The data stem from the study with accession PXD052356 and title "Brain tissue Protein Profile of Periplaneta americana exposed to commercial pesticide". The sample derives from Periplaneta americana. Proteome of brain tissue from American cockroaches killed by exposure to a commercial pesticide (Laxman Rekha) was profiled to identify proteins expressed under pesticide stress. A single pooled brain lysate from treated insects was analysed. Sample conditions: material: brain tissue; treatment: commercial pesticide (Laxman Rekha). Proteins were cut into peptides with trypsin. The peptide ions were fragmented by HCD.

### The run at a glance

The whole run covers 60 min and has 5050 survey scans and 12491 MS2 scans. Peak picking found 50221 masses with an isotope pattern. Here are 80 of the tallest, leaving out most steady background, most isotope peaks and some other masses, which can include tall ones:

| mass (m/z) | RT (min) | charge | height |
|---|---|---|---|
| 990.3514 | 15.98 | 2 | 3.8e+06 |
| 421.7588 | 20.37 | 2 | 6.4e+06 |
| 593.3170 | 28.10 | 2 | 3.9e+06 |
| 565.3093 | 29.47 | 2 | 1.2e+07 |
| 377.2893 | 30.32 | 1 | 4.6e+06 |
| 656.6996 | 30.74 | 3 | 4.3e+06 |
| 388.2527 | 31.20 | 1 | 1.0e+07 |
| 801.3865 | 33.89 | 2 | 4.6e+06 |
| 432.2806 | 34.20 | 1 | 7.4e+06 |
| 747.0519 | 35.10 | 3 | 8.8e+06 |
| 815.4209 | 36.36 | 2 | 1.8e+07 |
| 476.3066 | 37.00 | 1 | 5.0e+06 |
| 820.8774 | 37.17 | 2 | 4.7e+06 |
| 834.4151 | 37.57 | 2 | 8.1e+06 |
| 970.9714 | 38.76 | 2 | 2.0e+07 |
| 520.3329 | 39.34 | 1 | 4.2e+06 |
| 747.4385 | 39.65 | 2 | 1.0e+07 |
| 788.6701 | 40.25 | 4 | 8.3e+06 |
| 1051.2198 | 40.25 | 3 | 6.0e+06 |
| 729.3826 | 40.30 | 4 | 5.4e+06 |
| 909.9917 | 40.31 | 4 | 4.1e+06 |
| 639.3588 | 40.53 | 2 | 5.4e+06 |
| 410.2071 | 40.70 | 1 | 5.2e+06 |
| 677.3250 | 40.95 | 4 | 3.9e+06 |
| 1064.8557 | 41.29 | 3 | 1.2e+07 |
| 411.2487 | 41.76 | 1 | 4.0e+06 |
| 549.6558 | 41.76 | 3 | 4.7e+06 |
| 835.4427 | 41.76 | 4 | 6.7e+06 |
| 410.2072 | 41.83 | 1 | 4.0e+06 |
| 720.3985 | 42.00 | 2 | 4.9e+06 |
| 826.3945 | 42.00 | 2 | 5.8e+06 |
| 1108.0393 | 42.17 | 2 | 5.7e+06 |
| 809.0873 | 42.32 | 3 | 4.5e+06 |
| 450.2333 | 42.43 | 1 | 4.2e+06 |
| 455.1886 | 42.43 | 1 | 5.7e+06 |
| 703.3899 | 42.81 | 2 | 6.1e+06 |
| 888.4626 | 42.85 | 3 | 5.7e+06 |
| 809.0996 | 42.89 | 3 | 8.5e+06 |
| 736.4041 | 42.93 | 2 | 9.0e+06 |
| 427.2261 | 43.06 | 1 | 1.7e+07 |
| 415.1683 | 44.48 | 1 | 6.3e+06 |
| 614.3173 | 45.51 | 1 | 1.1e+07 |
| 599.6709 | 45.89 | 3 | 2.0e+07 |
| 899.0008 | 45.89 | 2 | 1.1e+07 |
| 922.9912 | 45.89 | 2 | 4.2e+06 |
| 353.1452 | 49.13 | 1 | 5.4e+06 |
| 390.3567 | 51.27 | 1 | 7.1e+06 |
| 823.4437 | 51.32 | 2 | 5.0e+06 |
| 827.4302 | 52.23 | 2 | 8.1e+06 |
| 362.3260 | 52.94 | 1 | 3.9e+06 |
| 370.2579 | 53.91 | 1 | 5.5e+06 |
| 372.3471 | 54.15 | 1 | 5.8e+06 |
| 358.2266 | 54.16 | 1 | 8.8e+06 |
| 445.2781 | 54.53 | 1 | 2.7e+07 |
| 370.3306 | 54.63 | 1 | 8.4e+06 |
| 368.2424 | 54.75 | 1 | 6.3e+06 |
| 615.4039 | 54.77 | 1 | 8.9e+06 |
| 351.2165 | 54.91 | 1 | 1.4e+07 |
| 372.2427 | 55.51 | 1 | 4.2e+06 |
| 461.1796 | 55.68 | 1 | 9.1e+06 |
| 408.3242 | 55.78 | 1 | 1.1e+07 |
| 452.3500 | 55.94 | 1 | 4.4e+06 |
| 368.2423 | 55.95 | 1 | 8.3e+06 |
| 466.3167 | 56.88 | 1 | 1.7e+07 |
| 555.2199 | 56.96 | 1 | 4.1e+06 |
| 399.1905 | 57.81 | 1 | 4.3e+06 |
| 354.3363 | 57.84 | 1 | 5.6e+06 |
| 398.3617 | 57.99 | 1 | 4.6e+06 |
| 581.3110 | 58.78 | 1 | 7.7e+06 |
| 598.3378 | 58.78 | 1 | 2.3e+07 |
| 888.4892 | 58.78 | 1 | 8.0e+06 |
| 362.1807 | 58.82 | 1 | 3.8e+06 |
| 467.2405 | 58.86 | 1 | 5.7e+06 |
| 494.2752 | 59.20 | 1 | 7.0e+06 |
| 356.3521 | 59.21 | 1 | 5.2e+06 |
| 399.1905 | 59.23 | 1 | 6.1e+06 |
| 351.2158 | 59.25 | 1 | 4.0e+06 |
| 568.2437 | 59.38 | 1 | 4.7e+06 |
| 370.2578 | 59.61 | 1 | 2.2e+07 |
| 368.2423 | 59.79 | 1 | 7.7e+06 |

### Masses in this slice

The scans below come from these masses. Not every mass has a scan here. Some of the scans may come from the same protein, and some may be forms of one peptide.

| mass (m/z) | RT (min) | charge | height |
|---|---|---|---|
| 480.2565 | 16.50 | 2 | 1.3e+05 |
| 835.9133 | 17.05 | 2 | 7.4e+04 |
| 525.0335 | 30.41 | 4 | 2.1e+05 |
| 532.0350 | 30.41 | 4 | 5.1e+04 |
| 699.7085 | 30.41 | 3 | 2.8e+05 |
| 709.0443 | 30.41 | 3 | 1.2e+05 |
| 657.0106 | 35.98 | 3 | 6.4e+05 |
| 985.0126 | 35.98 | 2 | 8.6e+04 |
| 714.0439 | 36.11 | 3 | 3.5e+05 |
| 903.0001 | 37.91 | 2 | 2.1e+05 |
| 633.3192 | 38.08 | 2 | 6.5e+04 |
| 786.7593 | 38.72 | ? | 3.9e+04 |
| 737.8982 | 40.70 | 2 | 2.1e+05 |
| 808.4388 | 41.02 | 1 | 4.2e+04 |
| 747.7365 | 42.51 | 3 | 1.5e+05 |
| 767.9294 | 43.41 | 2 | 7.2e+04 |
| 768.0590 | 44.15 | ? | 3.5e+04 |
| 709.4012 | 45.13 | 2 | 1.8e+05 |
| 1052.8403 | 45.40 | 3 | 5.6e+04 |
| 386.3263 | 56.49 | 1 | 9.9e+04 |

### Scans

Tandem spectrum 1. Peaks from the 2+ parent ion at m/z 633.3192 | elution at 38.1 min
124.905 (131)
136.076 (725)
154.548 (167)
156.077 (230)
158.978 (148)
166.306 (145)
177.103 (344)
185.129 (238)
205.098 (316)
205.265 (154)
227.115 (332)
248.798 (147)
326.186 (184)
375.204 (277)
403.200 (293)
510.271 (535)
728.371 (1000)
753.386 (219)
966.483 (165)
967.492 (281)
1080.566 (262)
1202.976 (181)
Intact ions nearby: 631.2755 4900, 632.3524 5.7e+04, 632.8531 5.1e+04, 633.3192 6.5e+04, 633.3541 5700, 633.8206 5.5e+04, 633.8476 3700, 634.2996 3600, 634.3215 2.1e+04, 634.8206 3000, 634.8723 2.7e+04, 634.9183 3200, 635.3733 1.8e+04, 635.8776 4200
Putative peptide: no peptide assigned

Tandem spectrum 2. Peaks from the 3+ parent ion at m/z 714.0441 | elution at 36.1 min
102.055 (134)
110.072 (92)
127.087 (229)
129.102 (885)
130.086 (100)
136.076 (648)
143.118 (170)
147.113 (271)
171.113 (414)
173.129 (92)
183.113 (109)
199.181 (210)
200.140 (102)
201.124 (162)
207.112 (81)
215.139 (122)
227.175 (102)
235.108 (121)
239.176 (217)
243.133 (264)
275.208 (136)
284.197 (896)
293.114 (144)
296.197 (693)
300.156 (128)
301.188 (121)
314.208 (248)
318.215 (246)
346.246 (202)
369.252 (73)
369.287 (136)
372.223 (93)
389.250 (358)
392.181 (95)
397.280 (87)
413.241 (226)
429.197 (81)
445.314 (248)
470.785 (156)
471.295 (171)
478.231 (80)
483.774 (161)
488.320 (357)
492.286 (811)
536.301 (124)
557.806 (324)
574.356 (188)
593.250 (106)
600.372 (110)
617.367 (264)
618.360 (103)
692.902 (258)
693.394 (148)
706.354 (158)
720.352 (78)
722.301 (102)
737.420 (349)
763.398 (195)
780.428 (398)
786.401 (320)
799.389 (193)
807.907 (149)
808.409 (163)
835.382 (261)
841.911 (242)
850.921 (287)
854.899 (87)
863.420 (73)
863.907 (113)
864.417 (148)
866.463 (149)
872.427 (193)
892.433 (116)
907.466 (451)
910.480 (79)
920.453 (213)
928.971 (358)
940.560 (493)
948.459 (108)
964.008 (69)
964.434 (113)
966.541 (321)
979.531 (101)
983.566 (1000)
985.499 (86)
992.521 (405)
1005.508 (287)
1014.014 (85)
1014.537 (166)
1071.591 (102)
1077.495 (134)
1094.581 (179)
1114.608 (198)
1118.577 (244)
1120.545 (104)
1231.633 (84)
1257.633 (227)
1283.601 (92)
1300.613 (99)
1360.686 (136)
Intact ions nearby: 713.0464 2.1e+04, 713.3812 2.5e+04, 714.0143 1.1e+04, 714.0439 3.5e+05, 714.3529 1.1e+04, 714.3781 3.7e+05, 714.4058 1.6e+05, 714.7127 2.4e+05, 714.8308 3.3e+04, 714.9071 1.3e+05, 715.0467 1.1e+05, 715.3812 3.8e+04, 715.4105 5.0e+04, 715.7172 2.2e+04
Putative peptide: unidentified

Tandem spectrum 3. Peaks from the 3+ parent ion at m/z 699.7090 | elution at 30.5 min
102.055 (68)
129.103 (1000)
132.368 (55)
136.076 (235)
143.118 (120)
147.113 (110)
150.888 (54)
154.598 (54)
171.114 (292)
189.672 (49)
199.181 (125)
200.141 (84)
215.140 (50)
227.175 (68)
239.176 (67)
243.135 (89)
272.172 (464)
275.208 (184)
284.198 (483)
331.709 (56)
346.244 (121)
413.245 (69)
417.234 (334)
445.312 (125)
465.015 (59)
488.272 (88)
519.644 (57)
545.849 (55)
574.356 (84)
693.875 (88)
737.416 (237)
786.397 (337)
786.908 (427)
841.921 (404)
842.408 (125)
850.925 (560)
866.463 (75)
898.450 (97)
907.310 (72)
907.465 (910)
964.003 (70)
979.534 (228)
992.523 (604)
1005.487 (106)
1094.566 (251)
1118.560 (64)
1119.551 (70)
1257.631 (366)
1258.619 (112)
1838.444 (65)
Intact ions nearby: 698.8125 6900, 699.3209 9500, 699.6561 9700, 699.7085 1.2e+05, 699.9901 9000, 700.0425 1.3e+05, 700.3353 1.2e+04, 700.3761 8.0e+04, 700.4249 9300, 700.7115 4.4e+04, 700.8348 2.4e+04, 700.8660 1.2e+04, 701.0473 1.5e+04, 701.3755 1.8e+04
Putative peptide: IGILEGEKYDLEYEVAKK
Confidence: 99%
Protein: Troponin I (ANN_01901, A0ABQ8TUT6)
Peak labels: Imm-E = 102.06, y_1-H2O = 129.10, Imm-Y = 136.08, a_2 = 143.12, y_1 = 147.11, b_2 = 171.11, internal-IL-CO = 199.18, internal-AK = 200.14, internal-LE-CO = 215.14, internal-IL = 227.18, internal-LE = 243.14, y_2 = 275.21, b_3 = 284.20, y_3 = 346.24, y_4 = 445.31, y_5 = 574.36, y_6 = 737.42, y_13^2+ = 786.40, y_14-H2O^2+ = 841.92, y_14-NH3^2+ = 842.41, y_14^2+ = 850.93, y_7 = 866.46, y_15-H2O^2+ = 898.45, y_15^2+ = 907.47, y_16^2+ = 964.00, y_8 = 979.53, y_17^2+ = 992.52, y_9 = 1094.57, b_10 = 1118.56, y_10 = 1257.63

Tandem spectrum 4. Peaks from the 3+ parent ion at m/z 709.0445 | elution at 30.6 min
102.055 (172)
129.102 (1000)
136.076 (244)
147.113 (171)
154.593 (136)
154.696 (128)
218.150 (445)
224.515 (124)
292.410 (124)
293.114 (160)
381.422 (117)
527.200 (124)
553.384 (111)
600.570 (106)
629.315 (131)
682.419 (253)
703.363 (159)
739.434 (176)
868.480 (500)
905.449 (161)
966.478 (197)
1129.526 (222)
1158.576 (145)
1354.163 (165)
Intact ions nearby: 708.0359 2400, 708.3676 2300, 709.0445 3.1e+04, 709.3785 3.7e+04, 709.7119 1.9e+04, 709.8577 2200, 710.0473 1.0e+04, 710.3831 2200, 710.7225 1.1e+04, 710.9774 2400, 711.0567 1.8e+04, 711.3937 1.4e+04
Putative peptide: RIGILEGEKYDLEYEVAK
Confidence: 90%
Protein: Troponin I (ANN_01901, A0ABQ8TUT6)
Peak labels: Imm-E = 102.06, y_1-H2O = 129.10, Imm-Y = 136.08, y_1 = 147.11, y_2 = 218.15, b_5 = 553.38, y_10^2+ = 629.32, b_6 = 682.42, p-NH3^3+ = 703.36, b_7 = 739.43, b_8 = 868.48, y_8 = 966.48, y_9 = 1129.53

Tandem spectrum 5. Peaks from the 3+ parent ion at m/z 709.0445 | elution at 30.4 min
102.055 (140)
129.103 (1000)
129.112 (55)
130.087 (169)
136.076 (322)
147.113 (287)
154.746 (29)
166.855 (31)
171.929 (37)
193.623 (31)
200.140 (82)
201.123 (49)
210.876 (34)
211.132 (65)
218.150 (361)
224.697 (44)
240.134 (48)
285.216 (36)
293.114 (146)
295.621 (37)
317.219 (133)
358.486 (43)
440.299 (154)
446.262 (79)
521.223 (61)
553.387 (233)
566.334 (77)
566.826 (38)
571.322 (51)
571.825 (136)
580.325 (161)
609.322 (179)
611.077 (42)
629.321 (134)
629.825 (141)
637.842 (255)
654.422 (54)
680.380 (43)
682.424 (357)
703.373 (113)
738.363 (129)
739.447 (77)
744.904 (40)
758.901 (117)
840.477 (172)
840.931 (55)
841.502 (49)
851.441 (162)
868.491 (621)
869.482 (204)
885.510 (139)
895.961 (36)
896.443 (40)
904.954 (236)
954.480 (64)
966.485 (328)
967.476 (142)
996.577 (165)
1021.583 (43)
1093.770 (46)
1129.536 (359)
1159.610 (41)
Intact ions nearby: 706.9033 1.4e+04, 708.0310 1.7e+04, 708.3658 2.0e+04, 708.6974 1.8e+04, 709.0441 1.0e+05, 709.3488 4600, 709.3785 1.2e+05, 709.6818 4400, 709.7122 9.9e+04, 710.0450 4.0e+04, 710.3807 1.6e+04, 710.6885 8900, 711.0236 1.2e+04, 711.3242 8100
Same precursor as scan 4 and at about the same time. The peaks in common include that scan's b_6, b_7, b_8, y_1, y_2, y_8, y_9 and y_10^2+.
Putative peptide: RIGILEGEKYDLEYEVAK
Confidence: 99%
Protein: Troponin I (ANN_01901, A0ABQ8TUT6)
Peak labels: Imm-E = 102.06, y_1-H2O = 129.10, a_1 = 129.11, y_1-NH3 = 130.09, Imm-Y = 136.08, y_1 = 147.11, y_2-H2O = 200.14, y_2-NH3 = 201.12, y_2 = 218.15, internal-EY = 293.11, y_3 = 317.22, b_4 = 440.30, y_4 = 446.26, internal-YDLE = 521.22, b_5 = 553.39, b_10-H2O^2+ = 571.32, b_10-NH3^2+ = 571.83, b_10^2+ = 580.33, y_5 = 609.32, y_10^2+ = 629.32, y_10^2+ iso1 = 629.83, b_11^2+ = 637.84, b_6 = 682.42, p-NH3^3+ = 703.37, y_6 = 738.36, b_7 = 739.45, b_13^2+ = 758.90, y_7 = 851.44, b_8 = 868.49, b_15-H2O^2+ = 895.96, b_15-NH3^2+ = 896.44, b_15^2+ = 904.95, b_16^2+ = 954.48, y_8 = 966.49, b_9 = 996.58, y_9 = 1129.54

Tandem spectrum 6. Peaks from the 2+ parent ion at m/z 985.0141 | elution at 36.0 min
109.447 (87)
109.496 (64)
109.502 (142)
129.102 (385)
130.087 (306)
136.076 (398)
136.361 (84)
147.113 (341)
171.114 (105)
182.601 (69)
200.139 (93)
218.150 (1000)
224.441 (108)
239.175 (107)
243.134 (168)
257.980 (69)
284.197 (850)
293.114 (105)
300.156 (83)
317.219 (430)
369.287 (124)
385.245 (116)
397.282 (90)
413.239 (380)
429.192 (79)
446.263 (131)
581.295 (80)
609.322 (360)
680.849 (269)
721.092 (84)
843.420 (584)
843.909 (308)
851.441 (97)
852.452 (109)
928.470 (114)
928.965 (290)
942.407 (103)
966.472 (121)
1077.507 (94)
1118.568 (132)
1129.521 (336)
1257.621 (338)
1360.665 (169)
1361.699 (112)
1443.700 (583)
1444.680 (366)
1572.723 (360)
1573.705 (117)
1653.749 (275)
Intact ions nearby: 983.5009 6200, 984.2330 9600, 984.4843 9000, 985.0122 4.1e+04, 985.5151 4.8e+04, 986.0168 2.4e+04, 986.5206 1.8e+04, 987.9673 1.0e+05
Against scan 3, the neutral mass is about 128.09 Da lighter. Recurring here: that scan's b_2, b_3, b_10 and y_1. Shifted by that mass: that scan's y_3 to 218.15 (y_2 here), y_4 to 317.22 (y_3 here), y_5 to 446.26 (y_4 here), y_6 to 609.32 (y_5 here), y_8 to 851.44 (y_7 here).
Putative peptide: IGILEGEKYDLEYEVAK
Confidence: 99%
Protein: Troponin I (ANN_01901, A0ABQ8TUT6)
Peak labels: y_1-H2O = 129.10, y_1-NH3 = 130.09, Imm-Y = 136.08, y_1 = 147.11, b_2 = 171.11, y_2-H2O = 200.14, y_2 = 218.15, internal-LE = 243.13, b_3 = 284.20, internal-EY = 293.11, internal-LEG = 300.16, y_3 = 317.22, a_4 = 369.29, b_4 = 397.28, internal-GILE = 413.24, y_4 = 446.26, y_5 = 609.32, b_12^2+ = 680.85, y_14^2+ = 843.42, y_7 = 851.44, y_16^2+ = 928.47, y_8 = 966.47, b_10 = 1118.57, y_9 = 1129.52, y_10 = 1257.62, y_12 = 1443.70, y_13 = 1572.72

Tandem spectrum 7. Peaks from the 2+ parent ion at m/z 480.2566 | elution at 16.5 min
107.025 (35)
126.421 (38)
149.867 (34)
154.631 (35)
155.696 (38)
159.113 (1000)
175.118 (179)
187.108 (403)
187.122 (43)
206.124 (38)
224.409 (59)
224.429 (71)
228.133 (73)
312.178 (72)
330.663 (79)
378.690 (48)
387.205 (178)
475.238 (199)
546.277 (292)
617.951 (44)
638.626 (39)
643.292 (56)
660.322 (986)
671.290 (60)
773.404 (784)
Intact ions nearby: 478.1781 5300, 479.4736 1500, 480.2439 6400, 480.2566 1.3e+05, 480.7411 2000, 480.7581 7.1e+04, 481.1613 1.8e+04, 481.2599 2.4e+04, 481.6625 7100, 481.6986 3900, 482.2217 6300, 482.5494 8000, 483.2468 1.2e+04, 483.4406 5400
Putative peptide: SVINAYHR
Confidence: 99%
Protein: Troponin I (ANN_01901, A0ABQ8TUT6)
Peak labels: a_2 = 159.11, y_1 = 175.12, b_2 = 187.11, internal-IN = 228.13, y_2 = 312.18, y_5^2+ = 330.66, y_6-NH3^2+ = 378.69, y_6^2+ = 387.21, y_3 = 475.24, y_4 = 546.28, y_5-NH3 = 643.29, y_5 = 660.32, y_6 = 773.40

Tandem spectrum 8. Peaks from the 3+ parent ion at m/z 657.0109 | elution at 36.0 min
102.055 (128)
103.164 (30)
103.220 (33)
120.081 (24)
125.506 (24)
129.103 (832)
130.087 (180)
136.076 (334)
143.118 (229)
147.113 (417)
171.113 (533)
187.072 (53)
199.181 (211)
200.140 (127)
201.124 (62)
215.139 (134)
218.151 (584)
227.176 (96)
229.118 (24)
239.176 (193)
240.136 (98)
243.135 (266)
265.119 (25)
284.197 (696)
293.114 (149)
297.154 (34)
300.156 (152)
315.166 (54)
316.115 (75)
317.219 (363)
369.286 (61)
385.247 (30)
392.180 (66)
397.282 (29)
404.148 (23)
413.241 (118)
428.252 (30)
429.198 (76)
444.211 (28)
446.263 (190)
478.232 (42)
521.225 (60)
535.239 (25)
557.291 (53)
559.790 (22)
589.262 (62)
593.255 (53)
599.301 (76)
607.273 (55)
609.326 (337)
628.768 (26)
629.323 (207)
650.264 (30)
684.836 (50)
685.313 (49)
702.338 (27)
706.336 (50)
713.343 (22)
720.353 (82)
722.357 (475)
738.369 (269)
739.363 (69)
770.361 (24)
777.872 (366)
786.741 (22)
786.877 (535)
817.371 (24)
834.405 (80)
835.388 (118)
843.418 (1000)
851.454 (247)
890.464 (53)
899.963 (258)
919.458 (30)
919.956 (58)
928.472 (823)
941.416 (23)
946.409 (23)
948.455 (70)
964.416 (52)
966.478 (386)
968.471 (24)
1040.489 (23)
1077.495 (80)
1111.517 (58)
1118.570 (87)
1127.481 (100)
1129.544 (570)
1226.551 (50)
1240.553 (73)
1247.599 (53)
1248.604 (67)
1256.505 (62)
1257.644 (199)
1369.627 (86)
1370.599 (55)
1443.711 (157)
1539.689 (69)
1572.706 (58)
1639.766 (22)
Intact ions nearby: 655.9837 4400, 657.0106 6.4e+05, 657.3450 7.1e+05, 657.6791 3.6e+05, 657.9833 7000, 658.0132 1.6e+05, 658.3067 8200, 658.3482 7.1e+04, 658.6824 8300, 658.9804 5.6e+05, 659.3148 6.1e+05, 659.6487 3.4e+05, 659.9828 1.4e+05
Same neutral mass as scan 6, at another charge and at about the same time. Recurring here: that scan's y_5, y_7, y_8, y_9, y_10, y_12, y_14^2+ and y_16^2+.
Putative peptide: IGILEGEKYDLEYEVAK
Confidence: 99%
Protein: Troponin I (ANN_01901, A0ABQ8TUT6)
Peak labels: Imm-E = 102.06, y_1-H2O = 129.10, y_1-NH3 = 130.09, Imm-Y = 136.08, a_2 = 143.12, y_1 = 147.11, b_2 = 171.11, internal-EG = 187.07, internal-IL-CO = 199.18, y_2-H2O = 200.14, y_2-NH3 = 201.12, internal-LE-CO = 215.14, y_2 = 218.15, internal-IL = 227.18, internal-DL = 229.12, internal-LE = 243.14, internal-EY-CO = 265.12, b_3 = 284.20, internal-EY = 293.11, internal-LEG = 300.16, internal-GEK = 315.17, internal-EGE = 316.12, y_3 = 317.22, a_4 = 369.29, internal-YDL = 392.18, b_4 = 397.28, internal-GILE = 413.24, y_4-H2O = 428.25, internal-LEGE = 429.20, internal-EGEK = 444.21, y_4 = 446.26, internal-GEKY = 478.23, internal-YDLE = 521.23, internal-LEYE = 535.24, b_10^2+ = 559.79, y_5 = 609.33, y_10^2+ = 629.32, y_11-H2O^2+ = 684.84, y_12-H2O^2+ = 713.34, y_6-H2O = 720.35, y_12^2+ = 722.36, y_6 = 738.37, y_13-H2O^2+ = 777.87, y_13^2+ = 786.88, y_14^2+ = 843.42, y_7 = 851.45, y_15^2+ = 899.96, y_16-H2O^2+ = 919.46, y_16-NH3^2+ = 919.96, y_16^2+ = 928.47, y_8 = 966.48, b_10 = 1118.57, y_9 = 1129.54, y_10 = 1257.64, y_12 = 1443.71

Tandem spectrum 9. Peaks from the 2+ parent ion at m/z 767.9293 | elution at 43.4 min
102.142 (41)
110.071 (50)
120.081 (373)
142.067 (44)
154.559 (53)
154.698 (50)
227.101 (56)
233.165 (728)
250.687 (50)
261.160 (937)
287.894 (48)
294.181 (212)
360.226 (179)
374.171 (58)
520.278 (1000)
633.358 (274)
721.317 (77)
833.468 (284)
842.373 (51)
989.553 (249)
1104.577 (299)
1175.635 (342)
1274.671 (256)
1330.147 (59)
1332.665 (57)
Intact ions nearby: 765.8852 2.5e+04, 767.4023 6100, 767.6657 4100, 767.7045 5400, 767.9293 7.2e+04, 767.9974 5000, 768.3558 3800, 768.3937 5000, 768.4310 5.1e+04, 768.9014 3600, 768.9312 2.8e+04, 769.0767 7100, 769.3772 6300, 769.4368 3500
Putative peptide: LFVADGVSILPEFK
Confidence: 99%
Protein: Reverse transcriptase domain-containing protein (ANN_19817, A0ABQ8SBY5)
Peak labels: Imm-F = 120.08, internal-PE = 227.10, a_2 = 233.17, b_2 = 261.16, y_2 = 294.18, b_3 = 360.23, internal-PEF = 374.17, y_4 = 520.28, y_5 = 633.36, y_7 = 833.47, y_9 = 989.55, y_10 = 1104.58, y_11 = 1175.64

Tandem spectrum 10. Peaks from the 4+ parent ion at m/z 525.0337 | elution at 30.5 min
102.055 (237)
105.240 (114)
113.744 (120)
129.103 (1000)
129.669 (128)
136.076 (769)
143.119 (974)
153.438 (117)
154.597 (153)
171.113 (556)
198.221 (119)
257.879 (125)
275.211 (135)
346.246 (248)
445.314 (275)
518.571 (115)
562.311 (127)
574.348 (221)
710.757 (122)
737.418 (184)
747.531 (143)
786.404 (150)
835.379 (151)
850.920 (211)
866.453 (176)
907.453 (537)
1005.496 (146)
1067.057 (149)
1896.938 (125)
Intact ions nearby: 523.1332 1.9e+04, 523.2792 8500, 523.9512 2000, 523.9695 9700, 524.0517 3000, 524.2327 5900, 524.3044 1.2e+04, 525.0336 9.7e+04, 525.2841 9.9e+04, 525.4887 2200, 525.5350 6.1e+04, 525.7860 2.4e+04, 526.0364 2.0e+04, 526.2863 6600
The same neutral mass as scan 3, in a different charge state and at about the same time. The peaks in common include scan 3's y_3, y_4, y_5, y_6, y_7, y_13^2+, y_14^2+ and y_15^2+.
Putative peptide: IGILEGEKYDLEYEVAKK
Confidence: 99%
Protein: Troponin I (ANN_01901, A0ABQ8TUT6)
Peak labels: Imm-E = 102.06, y_1-H2O = 129.10, Imm-Y = 136.08, a_2 = 143.12, b_2 = 171.11, y_2 = 275.21, y_3 = 346.25, y_4 = 445.31, y_5 = 574.35, y_6 = 737.42, y_13^2+ = 786.40, y_14^2+ = 850.92, y_7 = 866.45, y_15^2+ = 907.45

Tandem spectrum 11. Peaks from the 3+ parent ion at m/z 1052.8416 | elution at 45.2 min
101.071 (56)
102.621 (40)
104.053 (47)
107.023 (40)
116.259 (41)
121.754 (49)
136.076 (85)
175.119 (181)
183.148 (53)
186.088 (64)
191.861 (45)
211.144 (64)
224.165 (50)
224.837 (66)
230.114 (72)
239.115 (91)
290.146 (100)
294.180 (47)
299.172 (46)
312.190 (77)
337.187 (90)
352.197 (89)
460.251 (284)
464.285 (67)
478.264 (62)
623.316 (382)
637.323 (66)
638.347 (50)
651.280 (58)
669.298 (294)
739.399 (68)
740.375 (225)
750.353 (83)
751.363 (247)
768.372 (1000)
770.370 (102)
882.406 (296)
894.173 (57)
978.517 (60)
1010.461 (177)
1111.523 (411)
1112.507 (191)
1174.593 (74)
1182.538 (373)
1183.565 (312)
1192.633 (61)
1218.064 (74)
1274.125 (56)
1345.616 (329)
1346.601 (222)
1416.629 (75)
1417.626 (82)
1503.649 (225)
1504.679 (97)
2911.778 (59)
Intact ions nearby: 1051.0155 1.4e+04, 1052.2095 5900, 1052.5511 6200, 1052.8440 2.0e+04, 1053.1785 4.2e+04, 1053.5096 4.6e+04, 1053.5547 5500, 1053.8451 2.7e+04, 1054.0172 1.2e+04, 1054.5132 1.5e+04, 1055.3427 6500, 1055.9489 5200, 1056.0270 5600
Putative peptide: THLMDAVPLTLGQEFSAYATQMQYGIDR
Confidence: 99%
Protein: fumarate hydratase (ANN_22190, A0ABQ8S7I9)
Peak labels: Imm-Q = 101.07, Imm-M = 104.05, Imm-Y = 136.08, y_1 = 175.12, internal-PL-CO = 183.15, internal-GQ = 186.09, internal-PL = 211.14, internal-TQ = 230.11, b_2 = 239.12, y_2 = 290.15, internal-PLT-H2O = 294.18, internal-LGQ = 299.17, internal-PLT = 312.19, b_3 = 352.20, y_4 = 460.25, y_5 = 623.32, b_6-H2O = 651.28, b_6 = 669.30, a_7 = 740.38, b_7-H2O = 750.35, y_6 = 751.36, b_7 = 768.37, y_7 = 882.41, b_9 = 978.52, y_8 = 1010.46, y_9 = 1111.52, y_10 = 1182.54, b_11 = 1192.63, y_11 = 1345.62

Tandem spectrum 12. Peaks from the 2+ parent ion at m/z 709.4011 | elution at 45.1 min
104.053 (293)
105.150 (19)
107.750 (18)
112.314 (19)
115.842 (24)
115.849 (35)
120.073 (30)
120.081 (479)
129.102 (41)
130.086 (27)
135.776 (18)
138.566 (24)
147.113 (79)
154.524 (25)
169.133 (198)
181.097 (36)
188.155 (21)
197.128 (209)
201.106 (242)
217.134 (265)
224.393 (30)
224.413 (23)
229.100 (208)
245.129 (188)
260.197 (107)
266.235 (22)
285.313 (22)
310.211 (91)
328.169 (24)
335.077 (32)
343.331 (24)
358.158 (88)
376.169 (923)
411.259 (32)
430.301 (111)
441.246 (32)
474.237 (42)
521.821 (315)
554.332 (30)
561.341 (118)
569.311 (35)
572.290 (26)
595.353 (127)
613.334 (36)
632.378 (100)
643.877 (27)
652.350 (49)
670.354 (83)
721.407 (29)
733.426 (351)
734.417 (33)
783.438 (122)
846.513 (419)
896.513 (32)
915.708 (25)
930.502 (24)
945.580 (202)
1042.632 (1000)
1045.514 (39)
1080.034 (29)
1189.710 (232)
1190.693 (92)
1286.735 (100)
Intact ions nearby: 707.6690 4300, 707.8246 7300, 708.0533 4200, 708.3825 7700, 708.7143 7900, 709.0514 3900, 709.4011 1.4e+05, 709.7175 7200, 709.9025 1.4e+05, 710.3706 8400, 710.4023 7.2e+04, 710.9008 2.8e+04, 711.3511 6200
Putative peptide: MPFPVITAMGILK
Confidence: 99%
Protein: fumarate hydratase (ANN_22190, A0ABQ8S7I9)
Peak labels: Imm-M = 104.05, Imm-F = 120.08, y_1-H2O = 129.10, y_1-NH3 = 130.09, y_1 = 147.11, internal-PV-CO = 169.13, internal-PV = 197.13, a_2 = 201.11, internal-PF-CO = 217.13, b_2 = 229.10, internal-PF = 245.13, y_2 = 260.20, internal-PVI = 310.21, b_3-H2O = 358.16, b_3 = 376.17, internal-PVIT = 411.26, y_4 = 430.30, internal-PFPV = 441.25, y_10^2+ = 521.82, internal-PFPVI = 554.33, y_5 = 561.34, b_5 = 572.29, y_11^2+ = 595.35, internal-PVITAM = 613.33, y_6 = 632.38, y_12^2+ = 643.88, y_7 = 733.43, y_8 = 846.51, y_9 = 945.58, y_10 = 1042.63, b_10 = 1045.51, y_11 = 1189.71

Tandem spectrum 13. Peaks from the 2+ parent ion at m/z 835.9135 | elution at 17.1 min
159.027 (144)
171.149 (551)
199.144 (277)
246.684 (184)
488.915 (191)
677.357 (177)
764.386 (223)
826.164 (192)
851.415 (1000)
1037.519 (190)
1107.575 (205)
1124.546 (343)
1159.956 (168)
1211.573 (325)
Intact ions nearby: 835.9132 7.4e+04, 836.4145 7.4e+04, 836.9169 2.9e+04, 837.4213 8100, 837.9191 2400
Putative peptide: VVSSSSSSVSSSVTSQR
Confidence: 90%
Protein: Uncharacterized protein (ANN_06631, A0ABQ8TE84)
Peak labels: a_2 = 171.15, b_2 = 199.14, y_6 = 677.36, y_7 = 764.39, y_8 = 851.42, y_10 = 1037.52, y_11 = 1124.55, y_12 = 1211.57

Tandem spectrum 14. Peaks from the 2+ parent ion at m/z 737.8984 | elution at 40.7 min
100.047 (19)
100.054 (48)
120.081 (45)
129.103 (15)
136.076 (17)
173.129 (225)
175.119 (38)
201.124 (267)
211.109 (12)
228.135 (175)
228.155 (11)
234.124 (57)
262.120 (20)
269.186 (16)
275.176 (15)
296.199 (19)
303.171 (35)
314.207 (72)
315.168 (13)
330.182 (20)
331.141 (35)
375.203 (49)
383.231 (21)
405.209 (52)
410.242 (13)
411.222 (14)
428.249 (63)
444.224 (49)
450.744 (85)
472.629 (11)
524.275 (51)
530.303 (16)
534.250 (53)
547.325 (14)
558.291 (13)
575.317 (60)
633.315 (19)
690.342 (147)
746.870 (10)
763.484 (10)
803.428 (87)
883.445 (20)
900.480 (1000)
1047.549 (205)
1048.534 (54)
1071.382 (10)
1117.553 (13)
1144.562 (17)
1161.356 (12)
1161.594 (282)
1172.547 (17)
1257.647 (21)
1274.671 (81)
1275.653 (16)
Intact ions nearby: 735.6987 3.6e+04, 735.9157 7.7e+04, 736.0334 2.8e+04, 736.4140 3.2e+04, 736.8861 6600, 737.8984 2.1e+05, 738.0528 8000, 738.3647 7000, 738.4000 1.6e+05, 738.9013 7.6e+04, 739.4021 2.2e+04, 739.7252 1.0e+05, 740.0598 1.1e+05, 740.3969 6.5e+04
Putative peptide: SIINFPIGVETER
Confidence: 99%
Protein: fumarate hydratase (ANN_22190, A0ABQ8S7I9)
Peak labels: Imm-F = 120.08, a_2 = 173.13, y_1 = 175.12, b_2 = 201.12, internal-IN = 228.14, internal-NF-CO = 234.12, internal-NF = 262.12, b_3-H2O = 296.20, b_3 = 314.21, internal-INF = 375.20, y_3 = 405.21, b_4-H2O = 410.24, b_4-NH3 = 411.22, b_4 = 428.25, y_8^2+ = 450.74, y_9^2+ = 524.28, y_4 = 534.25, a_5 = 547.33, b_5-NH3 = 558.29, b_5 = 575.32, y_5 = 633.32, y_6 = 690.34, y_7 = 803.43, y_8-NH3 = 883.45, y_8 = 900.48, y_9 = 1047.55, y_10-NH3 = 1144.56, y_10 = 1161.59, y_11-NH3 = 1257.65, y_11 = 1274.67

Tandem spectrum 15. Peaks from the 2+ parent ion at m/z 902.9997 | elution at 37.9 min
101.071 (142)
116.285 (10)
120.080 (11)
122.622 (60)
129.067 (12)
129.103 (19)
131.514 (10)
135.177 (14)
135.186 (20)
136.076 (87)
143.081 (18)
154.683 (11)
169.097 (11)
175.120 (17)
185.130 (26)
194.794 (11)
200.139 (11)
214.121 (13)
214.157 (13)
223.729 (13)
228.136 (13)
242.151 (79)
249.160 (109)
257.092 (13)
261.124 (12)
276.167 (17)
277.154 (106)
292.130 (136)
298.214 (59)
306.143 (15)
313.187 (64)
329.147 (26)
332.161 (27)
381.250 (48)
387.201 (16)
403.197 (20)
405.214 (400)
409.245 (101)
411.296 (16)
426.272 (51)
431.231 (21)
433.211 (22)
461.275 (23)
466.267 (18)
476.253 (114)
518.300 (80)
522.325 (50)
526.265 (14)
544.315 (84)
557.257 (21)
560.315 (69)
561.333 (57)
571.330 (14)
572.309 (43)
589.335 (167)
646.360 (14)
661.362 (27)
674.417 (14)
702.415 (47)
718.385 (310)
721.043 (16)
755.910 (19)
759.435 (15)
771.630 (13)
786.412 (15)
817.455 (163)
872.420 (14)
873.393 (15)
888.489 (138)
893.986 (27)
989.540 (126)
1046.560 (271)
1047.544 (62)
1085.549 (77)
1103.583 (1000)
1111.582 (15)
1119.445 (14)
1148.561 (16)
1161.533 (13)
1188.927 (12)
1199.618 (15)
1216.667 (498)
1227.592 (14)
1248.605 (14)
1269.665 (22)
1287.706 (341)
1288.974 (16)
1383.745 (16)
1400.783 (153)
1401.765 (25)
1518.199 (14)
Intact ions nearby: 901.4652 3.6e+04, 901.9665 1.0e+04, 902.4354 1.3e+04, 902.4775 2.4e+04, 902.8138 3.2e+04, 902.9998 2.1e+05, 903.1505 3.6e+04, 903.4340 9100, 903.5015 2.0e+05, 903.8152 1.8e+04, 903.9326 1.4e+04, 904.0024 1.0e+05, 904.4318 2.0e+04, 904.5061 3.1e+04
Putative peptide: LYQLALGGTAVGTGLNTR
Confidence: 99%
Protein: fumarate hydratase (ANN_22190, A0ABQ8S7I9)
Peak labels: Imm-Q = 101.07, Imm-Y = 136.08, y_1 = 175.12, internal-LA = 185.13, internal-LN-CO = 200.14, internal-QL-CO = 214.16, internal-LN = 228.14, internal-QL = 242.15, a_2 = 249.16, y_2 = 276.17, b_2 = 277.15, internal-YQ = 292.13, internal-LAL = 298.21, internal-QLA = 313.19, b_3-H2O = 387.20, b_3 = 405.21, internal-QLAL = 426.27, internal-YQLA = 476.25, b_4 = 518.30, y_5 = 560.32, b_5-H2O = 571.33, b_5-NH3 = 572.31, b_5 = 589.34, y_6 = 661.36, b_6 = 702.42, y_7 = 718.39, b_7 = 759.44, y_8 = 817.46, y_9 = 888.49, p-H2O^2+ = 893.99, y_10 = 989.54, y_11 = 1046.56, y_12 = 1103.58, y_13 = 1216.67, y_14 = 1287.71, y_15-NH3 = 1383.75, y_15 = 1400.78

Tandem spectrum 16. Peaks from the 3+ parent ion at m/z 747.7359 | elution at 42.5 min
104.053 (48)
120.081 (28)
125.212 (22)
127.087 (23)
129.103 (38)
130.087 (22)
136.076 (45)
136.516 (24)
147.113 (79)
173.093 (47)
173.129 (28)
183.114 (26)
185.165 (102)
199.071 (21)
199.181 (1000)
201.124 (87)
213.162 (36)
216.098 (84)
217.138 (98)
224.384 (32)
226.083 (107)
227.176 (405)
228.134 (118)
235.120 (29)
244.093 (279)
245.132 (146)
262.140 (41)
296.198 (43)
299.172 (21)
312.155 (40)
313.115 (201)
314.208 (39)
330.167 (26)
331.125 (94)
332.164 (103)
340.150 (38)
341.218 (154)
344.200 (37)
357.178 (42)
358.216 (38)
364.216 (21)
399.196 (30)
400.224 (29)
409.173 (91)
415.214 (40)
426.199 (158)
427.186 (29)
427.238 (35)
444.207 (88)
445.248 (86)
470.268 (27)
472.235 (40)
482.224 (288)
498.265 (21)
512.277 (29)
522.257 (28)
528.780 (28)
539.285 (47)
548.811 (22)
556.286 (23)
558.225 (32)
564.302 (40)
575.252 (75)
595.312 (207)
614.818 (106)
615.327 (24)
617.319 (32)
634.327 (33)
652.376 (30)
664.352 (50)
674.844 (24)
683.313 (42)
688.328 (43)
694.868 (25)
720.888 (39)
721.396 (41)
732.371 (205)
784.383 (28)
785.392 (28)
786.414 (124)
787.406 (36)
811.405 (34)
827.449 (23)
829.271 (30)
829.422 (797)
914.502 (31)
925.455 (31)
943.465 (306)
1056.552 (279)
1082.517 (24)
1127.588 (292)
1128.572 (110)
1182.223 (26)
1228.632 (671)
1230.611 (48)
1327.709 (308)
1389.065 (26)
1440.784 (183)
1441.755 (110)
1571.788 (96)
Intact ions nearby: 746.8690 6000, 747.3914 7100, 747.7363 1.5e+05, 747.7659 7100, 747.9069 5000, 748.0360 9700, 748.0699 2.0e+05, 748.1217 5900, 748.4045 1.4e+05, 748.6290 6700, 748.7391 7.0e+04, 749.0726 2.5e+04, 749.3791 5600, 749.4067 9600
Putative peptide: LLNESLMLVTALNPHIGYDK
Confidence: 99%
Protein: fumarate hydratase (ANN_22190, A0ABQ8S7I9)
Peak labels: Imm-M = 104.05, y_1-H2O = 129.10, y_1-NH3 = 130.09, Imm-Y = 136.08, y_1 = 147.11, internal-TA = 173.09, internal-SL-CO = 173.13, internal-SL-H2O = 183.11, internal-LV-CO = 185.17, a_2 = 199.18, internal-SL = 201.12, internal-LV = 213.16, internal-NE-CO = 216.10, internal-LM-CO = 217.14, internal-NE-H2O = 226.08, b_2 = 227.18, internal-LN = 228.13, internal-PH = 235.12, internal-NE = 244.09, internal-LM = 245.13, y_2 = 262.14, internal-LVT-H2O = 296.20, internal-ALN = 299.17, internal-ESL-H2O = 312.16, internal-NES-H2O = 313.12, internal-LVT = 314.21, internal-ESL = 330.17, internal-NES = 331.13, internal-SLM = 332.16, b_3 = 341.22, internal-MLV = 344.20, internal-LNE = 357.18, internal-LML = 358.22, y_7^2+ = 415.21, internal-LNES = 444.21, internal-SLML = 445.25, b_4 = 470.27, y_8^2+ = 472.24, y_4 = 482.22, y_9^2+ = 528.78, b_5-H2O = 539.29, y_10^2+ = 564.30, y_5 = 595.31, y_11^2+ = 614.82, b_6-H2O = 652.38, y_12^2+ = 664.35, internal-PHIGYD = 683.31, y_13^2+ = 720.89, y_13^2+ iso1 = 721.40, y_6 = 732.37, b_7-NH3 = 784.38, b_7-NH3 iso1 = 785.39, y_14^2+ = 786.41, y_7-H2O = 811.41, y_7 = 829.42, b_8 = 914.50, y_8-H2O = 925.46, y_8 = 943.47, y_9 = 1056.55, y_10 = 1127.59, y_11 = 1228.63, y_12 = 1327.71, y_13 = 1440.78

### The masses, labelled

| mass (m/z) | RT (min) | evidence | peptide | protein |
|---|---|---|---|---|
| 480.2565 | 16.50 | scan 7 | SVINAYHR | Troponin I (A0ABQ8TUT6) |
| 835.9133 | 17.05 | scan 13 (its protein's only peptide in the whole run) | VVSSSSSSVSSSVTSQR | Uncharacterized protein (A0ABQ8TE84) (rests on one peptide) |
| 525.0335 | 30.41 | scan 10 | IGILEGEKYDLEYEVAKK | Troponin I (A0ABQ8TUT6) |
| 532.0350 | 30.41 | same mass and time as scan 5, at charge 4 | RIGILEGEKYDLEYEVAK | Troponin I (A0ABQ8TUT6) |
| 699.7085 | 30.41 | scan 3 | IGILEGEKYDLEYEVAKK | Troponin I (A0ABQ8TUT6) |
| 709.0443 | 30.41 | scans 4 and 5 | RIGILEGEKYDLEYEVAK | Troponin I (A0ABQ8TUT6) |
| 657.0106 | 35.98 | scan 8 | IGILEGEKYDLEYEVAK | Troponin I (A0ABQ8TUT6) |
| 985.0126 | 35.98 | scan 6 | IGILEGEKYDLEYEVAK | Troponin I (A0ABQ8TUT6) |
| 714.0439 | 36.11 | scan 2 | unknown | - |
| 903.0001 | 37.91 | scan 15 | LYQLALGGTAVGTGLNTR | fumarate hydratase (A0ABQ8S7I9) |
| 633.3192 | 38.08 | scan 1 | unknown | - |
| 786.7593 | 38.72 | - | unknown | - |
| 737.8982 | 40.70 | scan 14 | SIINFPIGVETER | fumarate hydratase (A0ABQ8S7I9) |
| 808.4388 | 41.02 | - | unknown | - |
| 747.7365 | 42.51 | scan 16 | LLNESLMLVTALNPHIGYDK | fumarate hydratase (A0ABQ8S7I9) |
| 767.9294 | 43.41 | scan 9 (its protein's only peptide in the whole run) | LFVADGVSILPEFK | Reverse transcriptase domain-containing protein (A0ABQ8SBY5) (rests on one peptide) |
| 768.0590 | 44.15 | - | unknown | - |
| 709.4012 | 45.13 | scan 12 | MPFPVITAMGILK | fumarate hydratase (A0ABQ8S7I9) |
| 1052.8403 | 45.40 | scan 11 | THLMDAVPLTLGQEFSAYATQMQYGIDR | fumarate hydratase (A0ABQ8S7I9) |
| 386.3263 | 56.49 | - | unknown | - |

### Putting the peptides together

- Scans 3, 4, 5, 6, 7, 8 and 10: 4 peptides of Troponin I (ANN_01901, A0ABQ8TUT6). These scans cover residues 95-121 of its 127 residues.
- Scans 11, 12, 14, 15 and 16: 5 peptides of fumarate hydratase (ANN_22190, A0ABQ8S7I9). These scans cover residues 69-94, 246-273, 281-298 and 460-479 of its 522 residues.